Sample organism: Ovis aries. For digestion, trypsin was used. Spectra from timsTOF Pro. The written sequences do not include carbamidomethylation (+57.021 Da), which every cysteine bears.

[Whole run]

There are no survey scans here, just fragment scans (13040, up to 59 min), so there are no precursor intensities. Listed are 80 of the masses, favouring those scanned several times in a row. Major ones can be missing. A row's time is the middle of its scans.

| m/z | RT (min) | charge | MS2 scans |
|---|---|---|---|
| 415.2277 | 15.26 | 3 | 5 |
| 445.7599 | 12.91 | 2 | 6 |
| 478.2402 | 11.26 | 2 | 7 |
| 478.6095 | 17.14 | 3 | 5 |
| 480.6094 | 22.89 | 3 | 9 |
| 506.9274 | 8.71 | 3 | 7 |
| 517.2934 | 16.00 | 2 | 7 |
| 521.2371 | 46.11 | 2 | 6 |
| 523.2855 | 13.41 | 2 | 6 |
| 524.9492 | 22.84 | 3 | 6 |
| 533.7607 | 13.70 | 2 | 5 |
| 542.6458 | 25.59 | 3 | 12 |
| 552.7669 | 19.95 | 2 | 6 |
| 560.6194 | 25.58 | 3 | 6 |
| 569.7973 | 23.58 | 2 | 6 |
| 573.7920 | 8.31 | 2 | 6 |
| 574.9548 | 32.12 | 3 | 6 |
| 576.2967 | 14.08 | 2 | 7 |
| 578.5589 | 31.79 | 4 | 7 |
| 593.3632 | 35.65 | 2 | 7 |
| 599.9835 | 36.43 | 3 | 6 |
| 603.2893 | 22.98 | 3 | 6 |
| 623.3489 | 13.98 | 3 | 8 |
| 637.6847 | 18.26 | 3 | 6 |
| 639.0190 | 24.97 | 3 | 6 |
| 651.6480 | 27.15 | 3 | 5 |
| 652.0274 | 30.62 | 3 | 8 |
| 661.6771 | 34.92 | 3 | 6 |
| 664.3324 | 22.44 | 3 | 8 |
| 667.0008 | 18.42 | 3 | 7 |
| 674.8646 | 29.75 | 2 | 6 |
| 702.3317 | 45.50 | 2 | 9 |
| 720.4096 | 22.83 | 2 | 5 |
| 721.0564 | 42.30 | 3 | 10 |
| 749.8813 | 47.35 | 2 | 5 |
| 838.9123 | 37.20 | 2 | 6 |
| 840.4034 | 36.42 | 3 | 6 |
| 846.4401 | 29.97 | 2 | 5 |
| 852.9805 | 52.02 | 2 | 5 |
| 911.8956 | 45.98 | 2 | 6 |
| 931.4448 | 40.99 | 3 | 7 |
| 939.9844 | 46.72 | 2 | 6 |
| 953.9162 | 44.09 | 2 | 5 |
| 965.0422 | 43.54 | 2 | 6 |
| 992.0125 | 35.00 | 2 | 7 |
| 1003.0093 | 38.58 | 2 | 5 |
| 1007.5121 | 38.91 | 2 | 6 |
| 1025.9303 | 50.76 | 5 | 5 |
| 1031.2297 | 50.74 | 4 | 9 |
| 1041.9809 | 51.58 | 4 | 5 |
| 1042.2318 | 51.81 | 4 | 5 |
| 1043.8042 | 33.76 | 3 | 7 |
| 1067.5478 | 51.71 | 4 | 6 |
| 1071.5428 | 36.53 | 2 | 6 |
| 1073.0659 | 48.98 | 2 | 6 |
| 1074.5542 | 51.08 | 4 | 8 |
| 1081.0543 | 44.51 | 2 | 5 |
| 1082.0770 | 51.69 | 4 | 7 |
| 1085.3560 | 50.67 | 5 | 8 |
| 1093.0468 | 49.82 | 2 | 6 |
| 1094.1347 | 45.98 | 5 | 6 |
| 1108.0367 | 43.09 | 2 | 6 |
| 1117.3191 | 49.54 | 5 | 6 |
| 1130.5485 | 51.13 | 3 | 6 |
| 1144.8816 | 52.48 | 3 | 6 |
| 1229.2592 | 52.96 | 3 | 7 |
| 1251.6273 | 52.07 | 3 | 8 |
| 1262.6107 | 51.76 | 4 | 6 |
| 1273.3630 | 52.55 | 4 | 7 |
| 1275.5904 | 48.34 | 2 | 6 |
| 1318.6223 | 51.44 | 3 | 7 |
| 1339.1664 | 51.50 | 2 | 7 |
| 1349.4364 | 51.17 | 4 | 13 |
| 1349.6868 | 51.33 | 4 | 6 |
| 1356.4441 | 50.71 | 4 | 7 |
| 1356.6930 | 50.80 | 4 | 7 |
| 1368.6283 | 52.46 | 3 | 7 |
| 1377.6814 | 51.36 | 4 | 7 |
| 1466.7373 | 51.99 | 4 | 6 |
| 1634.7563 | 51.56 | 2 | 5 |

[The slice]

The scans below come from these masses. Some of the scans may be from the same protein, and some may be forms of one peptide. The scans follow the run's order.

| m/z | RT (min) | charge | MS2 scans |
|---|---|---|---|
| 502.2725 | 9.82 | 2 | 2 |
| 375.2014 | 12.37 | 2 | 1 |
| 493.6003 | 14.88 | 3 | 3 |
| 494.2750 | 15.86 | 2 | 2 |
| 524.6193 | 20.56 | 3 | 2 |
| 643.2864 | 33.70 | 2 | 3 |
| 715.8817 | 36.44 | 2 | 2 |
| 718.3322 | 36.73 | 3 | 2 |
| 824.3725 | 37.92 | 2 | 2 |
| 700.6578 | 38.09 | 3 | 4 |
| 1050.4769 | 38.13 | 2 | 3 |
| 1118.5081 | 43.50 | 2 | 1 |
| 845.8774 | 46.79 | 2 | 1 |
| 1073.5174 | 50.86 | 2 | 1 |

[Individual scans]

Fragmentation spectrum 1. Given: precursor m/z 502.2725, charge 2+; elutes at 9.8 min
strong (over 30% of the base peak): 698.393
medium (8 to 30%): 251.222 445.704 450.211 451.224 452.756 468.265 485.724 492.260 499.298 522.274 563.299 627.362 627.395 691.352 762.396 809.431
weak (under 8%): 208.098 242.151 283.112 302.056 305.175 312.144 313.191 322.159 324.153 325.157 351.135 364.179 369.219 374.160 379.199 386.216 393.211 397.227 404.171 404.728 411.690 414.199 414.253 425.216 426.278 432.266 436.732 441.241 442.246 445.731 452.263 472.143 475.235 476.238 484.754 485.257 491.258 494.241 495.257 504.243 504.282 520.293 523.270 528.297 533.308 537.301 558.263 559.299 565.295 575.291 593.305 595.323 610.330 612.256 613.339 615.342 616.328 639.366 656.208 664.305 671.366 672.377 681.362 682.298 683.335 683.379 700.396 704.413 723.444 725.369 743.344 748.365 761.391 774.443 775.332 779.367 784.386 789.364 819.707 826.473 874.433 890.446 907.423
Peptide call: LQAQIQM(ox)R
Confidence: high, 99%
Protein: Macrosialin (JEQ12_003084, A0A6P3E7W4)
Interpreted peaks:
698.393: y6-CH4SO
762.396: y6
450.211: y3
499.298: y4-CH4SO
627.362: y5-CH4SO
563.299: y4
691.352: y5
386.216: y3-CH4SO
322.159: y2
313.191: b3
242.151: b2
537.301: b5-NH3
445.731: y7 2+
441.241: b4
890.446: y7

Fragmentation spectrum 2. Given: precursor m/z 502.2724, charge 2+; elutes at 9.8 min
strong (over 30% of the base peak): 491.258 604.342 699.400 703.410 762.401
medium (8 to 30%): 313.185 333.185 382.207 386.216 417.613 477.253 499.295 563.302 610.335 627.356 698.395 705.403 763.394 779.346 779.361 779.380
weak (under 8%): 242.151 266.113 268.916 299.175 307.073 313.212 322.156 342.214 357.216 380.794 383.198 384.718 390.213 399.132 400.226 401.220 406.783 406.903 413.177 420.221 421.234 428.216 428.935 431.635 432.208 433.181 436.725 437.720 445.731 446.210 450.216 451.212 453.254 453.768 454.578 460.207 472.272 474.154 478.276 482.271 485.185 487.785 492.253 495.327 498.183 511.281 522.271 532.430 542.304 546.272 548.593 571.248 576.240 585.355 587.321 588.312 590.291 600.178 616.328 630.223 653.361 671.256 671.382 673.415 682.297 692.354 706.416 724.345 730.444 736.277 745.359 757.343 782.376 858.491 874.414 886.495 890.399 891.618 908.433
Same precursor as scan 1 and at about the same time. Shared peaks include scan 1's b2, b3, y2, y3, y4, y6 and y7 2+.
Peptide call: LQAQIQM(ox)R
Confidence: fairly high, 90%
Protein: Macrosialin (JEQ12_003084, A0A6P3E7W4)
Interpreted peaks:
762.401: y6
698.395: y6-CH4SO
627.356: y5-CH4SO
313.185: b3
563.302: y4
386.216: y3-CH4SO
242.151: b2
445.731: y7 2+
322.156: y2
546.272: y4-NH3
432.208: y3-H2O
450.216: y3

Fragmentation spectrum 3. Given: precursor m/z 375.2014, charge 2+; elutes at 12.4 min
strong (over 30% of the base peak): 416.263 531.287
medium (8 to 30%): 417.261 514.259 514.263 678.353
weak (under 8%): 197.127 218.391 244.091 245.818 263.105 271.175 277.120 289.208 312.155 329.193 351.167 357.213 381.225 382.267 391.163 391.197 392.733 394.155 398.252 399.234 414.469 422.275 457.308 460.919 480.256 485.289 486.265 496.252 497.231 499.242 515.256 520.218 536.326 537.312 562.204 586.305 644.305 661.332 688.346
Peptide call: FADGALR
Confidence: medium, 75%
Competing matches: AFDGALR (very low, 15%)
Protein: DIS3-like exonuclease 2 (DIS3L2, A0A836D9C0), if the peptide is right
Interpreted peaks (first sequence):
531.287: y5
416.263: y4
514.263: y5-NH3
244.091: ADG internal
391.163: b4
271.175: y2-NH3
398.252: y4-H2O
399.234: y4-NH3

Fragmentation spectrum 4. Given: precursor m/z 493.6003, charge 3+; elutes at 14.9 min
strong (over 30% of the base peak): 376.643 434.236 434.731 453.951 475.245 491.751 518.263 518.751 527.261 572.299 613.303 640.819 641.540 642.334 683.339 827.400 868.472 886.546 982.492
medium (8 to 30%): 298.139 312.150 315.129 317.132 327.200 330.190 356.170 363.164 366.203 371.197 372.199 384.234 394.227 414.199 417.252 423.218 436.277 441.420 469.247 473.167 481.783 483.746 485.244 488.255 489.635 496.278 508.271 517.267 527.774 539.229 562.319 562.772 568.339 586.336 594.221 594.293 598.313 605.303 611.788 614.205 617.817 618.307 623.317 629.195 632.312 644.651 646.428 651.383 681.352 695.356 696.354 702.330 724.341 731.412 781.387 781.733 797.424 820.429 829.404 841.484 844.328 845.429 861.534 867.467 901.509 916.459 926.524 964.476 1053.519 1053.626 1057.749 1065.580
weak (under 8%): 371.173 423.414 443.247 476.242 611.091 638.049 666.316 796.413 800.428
Peptide call: VVAGVAN(deam)ALAHRYH
Confidence: high, 99%
Protein: a variant or close relative of Hemoglobin subunit beta (HBB, P02075)
Interpreted peaks:
491.751: y8 2+
640.819: y12 2+
434.236: y7 2+
683.339: y5
982.492: y8
475.245: y3
527.261: y9 2+
518.751: y9-NH3 2+
632.312: y12-NH3 2+
867.467: y7
327.200: b4
298.139: y4-NH3 2+
605.303: y11 2+
1053.519: y9
594.293: y4-H2O
666.316: y5-NH3
796.413: y6

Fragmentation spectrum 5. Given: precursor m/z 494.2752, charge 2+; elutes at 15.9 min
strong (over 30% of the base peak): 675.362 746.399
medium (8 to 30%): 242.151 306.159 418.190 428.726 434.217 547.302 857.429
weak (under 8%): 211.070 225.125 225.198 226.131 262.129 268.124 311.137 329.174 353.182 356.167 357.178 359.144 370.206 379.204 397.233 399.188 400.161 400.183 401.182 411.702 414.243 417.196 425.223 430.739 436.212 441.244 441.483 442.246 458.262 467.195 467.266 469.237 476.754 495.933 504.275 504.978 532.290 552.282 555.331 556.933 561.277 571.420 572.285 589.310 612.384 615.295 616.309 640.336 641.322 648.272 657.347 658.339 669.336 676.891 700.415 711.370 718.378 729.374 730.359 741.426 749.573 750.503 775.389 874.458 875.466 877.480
Compared with scan 2, the neutral mass is about 15.99 Da lighter. Shared peaks include scan 2's b2. Shifted by that mass: scan 2's y2 to 306.159, y3 to 434.217, y4 to 547.302, y6 to 746.399.
Peptide call: LQAQIQMR
Confidence: high, 99%
Protein: Macrosialin (JEQ12_003084, A0A6P3E7W4)
Interpreted peaks:
746.399: y6
675.362: y5
547.302: y4
857.429: y7-NH3
434.217: y3
242.151: b2
306.159: y2
729.374: y6-NH3
875.466: y7 isotope
874.458: y7
417.196: y3-NH3
658.339: y5-NH3
370.206: QIQ internal
225.125: b2-NH3
441.244: b4

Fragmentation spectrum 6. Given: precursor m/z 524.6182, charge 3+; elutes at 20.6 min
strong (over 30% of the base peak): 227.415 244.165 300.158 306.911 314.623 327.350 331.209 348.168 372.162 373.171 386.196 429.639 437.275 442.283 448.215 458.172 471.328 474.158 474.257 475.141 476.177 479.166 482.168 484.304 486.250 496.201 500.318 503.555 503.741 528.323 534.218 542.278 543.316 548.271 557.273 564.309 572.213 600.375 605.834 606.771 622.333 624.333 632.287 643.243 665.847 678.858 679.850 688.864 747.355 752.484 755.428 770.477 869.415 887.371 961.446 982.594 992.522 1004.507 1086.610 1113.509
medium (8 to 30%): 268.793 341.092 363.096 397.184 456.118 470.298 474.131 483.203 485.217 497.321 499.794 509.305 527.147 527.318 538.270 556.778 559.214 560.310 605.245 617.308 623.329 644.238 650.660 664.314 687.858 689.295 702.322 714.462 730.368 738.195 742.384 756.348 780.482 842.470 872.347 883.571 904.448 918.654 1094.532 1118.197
Peptide call: VVQCSDLGLEKVPK
Confidence: fairly high, 90%
Protein: Decorin (DCN, Q9TTE2)
Interpreted peaks:
442.283: y8 2+
543.316: y10 2+
678.858: y12-NH3 2+
471.328: y4
600.375: y5
244.165: y2
770.477: y7
623.329: y11 2+
883.571: y8
499.794: y9 2+
689.295: b6

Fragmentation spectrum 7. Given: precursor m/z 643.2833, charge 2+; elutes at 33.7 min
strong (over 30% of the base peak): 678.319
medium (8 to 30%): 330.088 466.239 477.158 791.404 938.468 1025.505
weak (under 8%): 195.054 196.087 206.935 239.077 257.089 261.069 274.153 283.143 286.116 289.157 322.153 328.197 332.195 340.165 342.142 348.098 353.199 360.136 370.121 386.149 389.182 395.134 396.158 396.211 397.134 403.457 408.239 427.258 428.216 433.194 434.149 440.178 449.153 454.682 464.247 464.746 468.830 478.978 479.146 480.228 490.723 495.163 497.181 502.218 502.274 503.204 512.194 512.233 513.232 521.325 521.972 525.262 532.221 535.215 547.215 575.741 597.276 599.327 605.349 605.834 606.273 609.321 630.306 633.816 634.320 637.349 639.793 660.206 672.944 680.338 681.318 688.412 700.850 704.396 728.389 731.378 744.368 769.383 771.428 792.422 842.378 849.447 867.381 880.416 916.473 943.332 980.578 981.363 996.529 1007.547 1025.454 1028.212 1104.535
Peptide call: (carb)-GCSFLPDQYR
Confidence: fairly high, 90%
Protein: Prosaposin (JEQ12_012959, A0A835ZK16)
Interpreted peaks:
678.319: y5
477.158: b4-H2O
791.404: y6
330.088: b3-H2O
1025.505: y8
938.468: y7
466.239: y3
348.098: b3
495.163: b4
396.211: y6 2+
261.069: b2

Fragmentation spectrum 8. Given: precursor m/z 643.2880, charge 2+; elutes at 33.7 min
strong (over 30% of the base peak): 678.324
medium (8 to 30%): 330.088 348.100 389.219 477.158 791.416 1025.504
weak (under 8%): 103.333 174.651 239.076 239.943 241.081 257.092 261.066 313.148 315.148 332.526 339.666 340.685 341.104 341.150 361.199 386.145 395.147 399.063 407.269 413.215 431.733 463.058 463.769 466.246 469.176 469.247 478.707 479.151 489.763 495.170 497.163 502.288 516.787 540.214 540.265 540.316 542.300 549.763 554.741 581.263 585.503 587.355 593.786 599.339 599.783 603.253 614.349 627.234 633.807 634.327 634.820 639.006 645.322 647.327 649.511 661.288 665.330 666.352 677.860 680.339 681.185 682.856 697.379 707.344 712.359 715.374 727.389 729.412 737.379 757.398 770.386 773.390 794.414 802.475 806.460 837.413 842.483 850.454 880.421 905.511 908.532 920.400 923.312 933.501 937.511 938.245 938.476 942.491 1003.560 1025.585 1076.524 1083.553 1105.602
Same precursor as scan 7 and at about the same time. The peaks in common include that scan's b2, b3, b4, y3, y5, y6, y7 and y8.
Peptide call: (carb)-GCSFLPDQYR
Confidence: fairly high, 90%
Protein: Prosaposin (JEQ12_012959, A0A835ZK16)
Interpreted peaks:
678.324: y5
348.100: b3
330.088: b3-H2O
477.158: b4-H2O
1025.504: y8
791.416: y6
466.246: y3
495.170: b4
661.288: y5-NH3
581.263: y4
261.066: b2
938.476: y7
341.150: PDQ internal
773.390: y6-H2O
339.666: y5 2+

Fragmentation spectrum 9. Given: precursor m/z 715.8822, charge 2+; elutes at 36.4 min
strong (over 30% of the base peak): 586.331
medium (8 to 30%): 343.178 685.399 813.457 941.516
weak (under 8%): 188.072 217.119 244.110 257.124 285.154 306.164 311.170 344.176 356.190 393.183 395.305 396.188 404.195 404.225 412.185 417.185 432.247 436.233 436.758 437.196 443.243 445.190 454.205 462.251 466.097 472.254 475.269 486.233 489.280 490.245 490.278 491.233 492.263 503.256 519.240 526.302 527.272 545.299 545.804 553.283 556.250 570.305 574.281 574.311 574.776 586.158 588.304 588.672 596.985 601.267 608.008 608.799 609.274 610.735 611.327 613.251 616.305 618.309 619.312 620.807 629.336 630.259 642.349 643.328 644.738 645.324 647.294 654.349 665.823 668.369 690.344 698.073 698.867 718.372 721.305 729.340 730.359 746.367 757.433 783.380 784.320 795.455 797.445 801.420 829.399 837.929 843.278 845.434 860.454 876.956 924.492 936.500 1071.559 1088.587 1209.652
Peptide call: VGWFQQVPGSGLR
Confidence: high, 99%
Protein: Ig-like domain-containing protein (JEQ12_007513, A0A835ZR72)
Interpreted peaks:
586.331: y6
685.399: y7
813.457: y8
941.516: y9
343.178: b3
490.245: b4
1088.587: y10
462.251: y9-H2O 2+
845.434: b7
746.367: b6
404.195: FQQ internal
285.154: y6-NH3 2+
489.280: y5
924.492: y9-NH3
472.254: y5-NH3
718.372: a6
244.110: GW internal
257.124: QQ internal
618.309: b5
729.340: b6-NH3
1071.559: y10-NH3
668.369: y7-NH3
519.240: GWFQ internal
795.455: y8-H2O

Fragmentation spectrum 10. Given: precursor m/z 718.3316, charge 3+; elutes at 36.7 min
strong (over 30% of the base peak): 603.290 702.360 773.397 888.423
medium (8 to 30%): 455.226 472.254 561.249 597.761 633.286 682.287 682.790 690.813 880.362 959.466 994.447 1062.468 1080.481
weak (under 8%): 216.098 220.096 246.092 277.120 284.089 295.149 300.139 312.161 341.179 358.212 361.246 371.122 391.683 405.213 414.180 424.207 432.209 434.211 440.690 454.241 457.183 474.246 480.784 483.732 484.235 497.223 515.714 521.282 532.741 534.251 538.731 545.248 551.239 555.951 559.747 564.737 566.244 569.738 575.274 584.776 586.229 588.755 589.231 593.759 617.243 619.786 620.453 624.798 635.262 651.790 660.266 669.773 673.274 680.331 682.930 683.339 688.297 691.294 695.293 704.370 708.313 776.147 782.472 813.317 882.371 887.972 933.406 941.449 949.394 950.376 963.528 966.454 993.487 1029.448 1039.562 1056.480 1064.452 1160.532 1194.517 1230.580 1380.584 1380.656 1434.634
Peptide call: FFEHFGDLSNADAVMNNPK
Confidence: high, 99%
Protein: Hemoglobin subunit beta (HBB, P02075) (or a close relative)
Interpreted peaks:
603.290: y5
702.360: y6
888.423: y8
773.397: y7
472.254: y4
633.286: b11 2+
1080.481: b9
561.249: b4
880.362: b7
1062.468: b9-H2O
597.761: b10 2+
994.447: y18-H2O 2+
682.790: b12-NH3 2+ isotope
682.287: b12-NH3 2+
959.466: y9
455.226: y4-NH3
1380.584: b12
440.690: b7 2+
708.313: b5
358.212: y3
457.183: HFGD internal
341.179: y3-NH3
1194.517: b10
414.180: FEH internal
295.149: b2
454.241: y4-H2O
1160.532: y11
246.092: MN internal
1056.480: y10-NH3
588.755: b10-H2O 2+
941.449: y9-H2O
277.120: FE internal
497.223: b8 2+

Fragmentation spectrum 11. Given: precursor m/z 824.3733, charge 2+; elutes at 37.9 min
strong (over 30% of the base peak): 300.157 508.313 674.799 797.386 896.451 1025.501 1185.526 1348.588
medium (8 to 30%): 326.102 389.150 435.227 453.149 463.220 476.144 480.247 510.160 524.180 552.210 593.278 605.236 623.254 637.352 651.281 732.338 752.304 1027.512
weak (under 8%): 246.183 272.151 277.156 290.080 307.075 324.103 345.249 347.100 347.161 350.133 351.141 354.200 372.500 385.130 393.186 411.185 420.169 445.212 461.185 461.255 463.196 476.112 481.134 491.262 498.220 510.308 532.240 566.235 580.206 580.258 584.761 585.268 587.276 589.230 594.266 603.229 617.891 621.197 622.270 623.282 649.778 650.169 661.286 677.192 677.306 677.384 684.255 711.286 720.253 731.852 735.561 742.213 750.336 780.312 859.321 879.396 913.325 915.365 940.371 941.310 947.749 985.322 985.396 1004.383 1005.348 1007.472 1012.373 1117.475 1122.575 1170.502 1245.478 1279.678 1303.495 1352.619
Peptide call: ADIYCEVCEYVVK
Confidence: high, 99%
Protein: Prosaposin (JEQ12_012959, A0A835ZK16)
Interpreted peaks:
1185.526: y9
797.386: y6
1025.501: y8
896.451: y7
300.157: b3
1348.588: y10
674.799: y10 2+
508.313: y4
463.220: b4
593.278: y9 2+
552.210: DIYC internal
637.352: y5
389.150: CEV internal
623.254: b5
605.236: b5-H2O
435.227: a4
752.304: b6
1007.472: y8-H2O
345.249: y3
585.268: y9-NH3 2+ isotope
324.103: YC internal
584.761: y9-NH3 2+
246.183: y2
290.080: CE internal
445.212: b4-H2O
1303.495: b10
277.156: IY internal

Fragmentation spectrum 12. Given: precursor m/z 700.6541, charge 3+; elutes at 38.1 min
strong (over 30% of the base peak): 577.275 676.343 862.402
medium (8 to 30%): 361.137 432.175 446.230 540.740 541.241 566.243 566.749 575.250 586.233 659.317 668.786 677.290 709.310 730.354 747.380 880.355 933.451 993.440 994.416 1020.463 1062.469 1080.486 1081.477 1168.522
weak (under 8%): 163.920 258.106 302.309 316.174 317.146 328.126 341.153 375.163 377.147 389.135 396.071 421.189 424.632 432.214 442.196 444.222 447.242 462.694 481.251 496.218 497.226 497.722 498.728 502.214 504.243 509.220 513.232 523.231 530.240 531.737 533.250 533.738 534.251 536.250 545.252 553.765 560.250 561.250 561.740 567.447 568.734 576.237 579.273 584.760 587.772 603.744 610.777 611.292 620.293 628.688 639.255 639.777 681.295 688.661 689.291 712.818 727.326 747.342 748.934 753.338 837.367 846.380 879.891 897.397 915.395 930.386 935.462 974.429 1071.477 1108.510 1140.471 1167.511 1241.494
Peptide call: FFEHFGDLSSADAVMNNAK
Confidence: high, 99%
Protein: a variant or close relative of Hemoglobin subunit beta (HBB, P02075)
Interpreted peaks:
577.275: y5
676.343: y6
862.402: y8
677.290: b12 2+
993.440: b8
1062.469: b9-H2O
446.230: y4
880.355: b7
1020.463: y10
747.380: y7
361.137: SSAD internal
933.451: y9
575.250: b10-H2O 2+
659.317: y6-NH3
1080.486: b9
540.740: b9 2+
730.354: y7-NH3
610.777: b11-H2O 2+
712.818: b13 2+
531.737: b9-H2O 2+
533.250: a4
258.106: ADA internal
561.250: b4
497.226: b8 2+
1167.511: b10
560.250: y5-NH3
753.338: b14-H2O 2+
545.252: y11-H2O 2+

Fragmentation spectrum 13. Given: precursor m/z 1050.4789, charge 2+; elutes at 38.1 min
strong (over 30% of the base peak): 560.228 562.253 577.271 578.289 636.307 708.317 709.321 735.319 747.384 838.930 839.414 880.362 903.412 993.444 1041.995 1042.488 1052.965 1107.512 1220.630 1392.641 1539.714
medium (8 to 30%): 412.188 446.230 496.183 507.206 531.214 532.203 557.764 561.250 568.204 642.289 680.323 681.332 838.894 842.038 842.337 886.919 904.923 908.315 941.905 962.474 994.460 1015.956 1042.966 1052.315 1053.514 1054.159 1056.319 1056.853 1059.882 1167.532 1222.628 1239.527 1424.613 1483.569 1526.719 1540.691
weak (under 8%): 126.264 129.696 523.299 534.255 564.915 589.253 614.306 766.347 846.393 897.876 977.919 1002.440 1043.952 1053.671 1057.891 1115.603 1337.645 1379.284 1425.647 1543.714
The same neutral mass as scan 12, in a different charge state and at about the same time. Recurring here: that scan's b4, b7, b8, b10, y4, y5 and y7.
Peptide call: FFEHFGDLSSADAVMNNAK
Confidence: high, 99%
Protein: a variant or close relative of Hemoglobin subunit beta (HBB, P02075)
Interpreted peaks:
747.384: y7
1392.641: y14
993.444: b8
880.362: b7
577.271: y5
708.317: b5
1539.714: y15
1107.512: y11
903.412: y17 2+
561.250: b4
1424.613: b13
941.905: b17 2+
838.894: y16 2+
1167.532: b10
446.230: y4
680.323: a5

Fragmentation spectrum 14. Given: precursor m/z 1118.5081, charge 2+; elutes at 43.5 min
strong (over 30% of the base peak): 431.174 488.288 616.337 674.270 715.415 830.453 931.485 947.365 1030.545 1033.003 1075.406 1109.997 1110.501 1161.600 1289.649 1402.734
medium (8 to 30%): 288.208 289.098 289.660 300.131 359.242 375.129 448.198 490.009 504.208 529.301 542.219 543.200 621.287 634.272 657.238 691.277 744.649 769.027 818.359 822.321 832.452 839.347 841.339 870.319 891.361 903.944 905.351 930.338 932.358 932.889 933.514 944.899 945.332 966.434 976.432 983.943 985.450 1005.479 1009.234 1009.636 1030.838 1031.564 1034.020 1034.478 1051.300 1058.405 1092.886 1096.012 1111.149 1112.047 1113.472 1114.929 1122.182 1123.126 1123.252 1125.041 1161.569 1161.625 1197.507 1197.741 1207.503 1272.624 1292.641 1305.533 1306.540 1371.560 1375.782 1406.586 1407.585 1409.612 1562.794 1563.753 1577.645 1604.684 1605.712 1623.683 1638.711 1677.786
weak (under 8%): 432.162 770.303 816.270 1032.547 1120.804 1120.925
Peptide call: GNVCQDCIQMVTDVQEALR
Confidence: high, 99%
Protein: Prosaposin (JEQ12_012959, A0A835ZK16)
Interpreted peaks:
931.485: y8
1289.649: y11
1110.501: prec-NH3 2+ isotope
616.337: y5
488.288: y4
1030.545: y9
715.415: y6
431.174: b4
1109.997: prec-NH3 2+
1161.600: y10
947.365: b8
1402.734: y12
830.453: y7
288.208: y2
359.242: y3
1306.540: b11 isotope
930.338: b8-NH3
1677.786: y14
1305.533: b11
1562.794: y13
1406.586: b12
657.238: b6-NH3
1058.405: b9-NH3
1272.624: y11-NH3
816.270: b7-H2O

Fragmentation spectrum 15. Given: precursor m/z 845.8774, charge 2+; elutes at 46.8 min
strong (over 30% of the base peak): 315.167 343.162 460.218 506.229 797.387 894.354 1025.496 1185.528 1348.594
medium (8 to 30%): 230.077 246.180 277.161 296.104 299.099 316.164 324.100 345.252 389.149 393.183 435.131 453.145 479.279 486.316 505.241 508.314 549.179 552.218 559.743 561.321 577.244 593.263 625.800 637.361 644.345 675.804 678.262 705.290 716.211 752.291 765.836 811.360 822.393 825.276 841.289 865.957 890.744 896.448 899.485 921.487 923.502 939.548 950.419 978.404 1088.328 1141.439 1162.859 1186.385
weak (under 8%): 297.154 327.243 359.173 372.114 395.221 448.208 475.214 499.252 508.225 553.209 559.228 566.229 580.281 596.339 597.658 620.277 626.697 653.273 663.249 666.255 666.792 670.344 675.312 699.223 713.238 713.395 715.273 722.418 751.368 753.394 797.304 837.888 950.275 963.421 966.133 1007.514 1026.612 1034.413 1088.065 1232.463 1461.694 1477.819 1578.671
Relative to scan 11, this peptide measures about 43.01 Da heavier. The peaks in common include that scan's y4, y5, y6, y7, y8, y9, y9 2+ and y10. Shifted by that mass: that scan's b3 to 343.162, b4 to 506.229, b5 to 666.255.
Peptide call: (carb)-ADIYCEVCEYVVK
Confidence: fairly high, 90%
Protein: Prosaposin (JEQ12_012959, A0A835ZK16)
Interpreted peaks:
343.162: b3
1348.594: y10
1185.528: y9
1025.496: y8
797.387: y6
315.167: a3
506.229: b4
894.354: b7
508.314: y4
896.448: y7
453.145: YCE internal
389.149: CEV internal
230.077: b2
324.100: YC internal
296.104: YC-CO internal
345.252: y3
637.361: y5
593.263: y9 2+
549.179: CEVC internal
246.180: y2
435.131: YCE-H2O internal
566.229: IYCE internal
666.255: b5
1461.694: y11

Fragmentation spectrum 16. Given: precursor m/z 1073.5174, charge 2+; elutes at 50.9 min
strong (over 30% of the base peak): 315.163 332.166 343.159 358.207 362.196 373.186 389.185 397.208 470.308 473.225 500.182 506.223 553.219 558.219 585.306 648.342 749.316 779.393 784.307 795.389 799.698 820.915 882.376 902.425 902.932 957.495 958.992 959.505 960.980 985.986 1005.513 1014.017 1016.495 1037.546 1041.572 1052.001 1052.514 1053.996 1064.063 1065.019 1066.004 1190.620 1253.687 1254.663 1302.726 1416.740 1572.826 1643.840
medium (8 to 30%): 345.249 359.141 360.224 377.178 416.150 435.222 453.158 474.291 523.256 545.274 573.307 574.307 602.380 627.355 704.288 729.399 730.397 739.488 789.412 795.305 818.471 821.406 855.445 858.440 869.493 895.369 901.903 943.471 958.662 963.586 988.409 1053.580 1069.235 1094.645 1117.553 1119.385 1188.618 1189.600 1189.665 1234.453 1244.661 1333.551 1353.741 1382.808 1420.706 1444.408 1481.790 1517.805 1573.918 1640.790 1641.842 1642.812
Against scan 15, this peptide measures about 455.28 Da heavier. Recurring here: scan 15's b3, b4 and y3. Moved by the same mass, divided by the ion's charge: that scan's y4 to 963.586 (y8 here), y9 to 1640.790 (y13 here), y9 2+ to 820.915 (y13 2+ here).
Peptide call: (carb)-ADIYCEVCEYVVKEVVK
Confidence: fairly high, 90%
Protein: Prosaposin (JEQ12_012959, A0A835ZK16)
Interpreted peaks:
506.223: b4
1065.019: prec-NH3 2+
820.915: y13 2+
902.932: y14 2+ isotope
343.159: b3
315.163: a3
958.992: y15 2+
1016.495: y16 2+
902.425: y14 2+
345.249: y3
602.380: y5
795.305: b6
1640.790: y13
474.291: y4
963.586: y8

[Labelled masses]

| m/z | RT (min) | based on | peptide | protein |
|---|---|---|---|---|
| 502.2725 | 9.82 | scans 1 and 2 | LQAQIQM(ox)R | Macrosialin (A0A6P3E7W4) |
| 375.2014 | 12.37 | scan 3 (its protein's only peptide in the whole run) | FADGALR (uncertain) | DIS3L2, if the peptide is right (rests on one peptide) |
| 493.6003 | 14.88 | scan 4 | VVAGVAN(deam)ALAHRYH | a variant or close relative of HBB |
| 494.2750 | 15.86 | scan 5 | LQAQIQMR | Macrosialin (A0A6P3E7W4) |
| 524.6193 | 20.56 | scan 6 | VVQCSDLGLEKVPK | DCN |
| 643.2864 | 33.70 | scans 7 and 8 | (carb)-GCSFLPDQYR | Prosaposin (A0A835ZK16) |
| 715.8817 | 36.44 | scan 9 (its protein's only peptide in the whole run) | VGWFQQVPGSGLR | Ig-like domain-containing protein (A0A835ZR72) (rests on one peptide) |
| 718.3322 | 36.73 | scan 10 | FFEHFGDLSNADAVMNNPK | HBB (or a close relative) |
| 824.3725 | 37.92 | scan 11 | ADIYCEVCEYVVK | Prosaposin (A0A835ZK16) |
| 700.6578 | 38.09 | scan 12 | FFEHFGDLSSADAVMNNAK | a variant or close relative of HBB |
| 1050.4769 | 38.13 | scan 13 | FFEHFGDLSSADAVMNNAK | a variant or close relative of HBB |
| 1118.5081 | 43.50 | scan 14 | GNVCQDCIQMVTDVQEALR | Prosaposin (A0A835ZK16) |
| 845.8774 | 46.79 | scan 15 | (carb)-ADIYCEVCEYVVK | Prosaposin (A0A835ZK16) |
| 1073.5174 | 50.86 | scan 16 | (carb)-ADIYCEVCEYVVKEVVK | Prosaposin (A0A835ZK16) |

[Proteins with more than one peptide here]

- Scans 4, 10, 12 and 13: 3 peptides of Hemoglobin subunit beta (HBB, P02075) or of its close relatives.
- Scans 7, 8, 11, 14, 15 and 16: 4 peptides of Prosaposin (JEQ12_012959, A0A835ZK16). These scans cover residues 196-214, 312-328 and 440-449 of its 525 residues.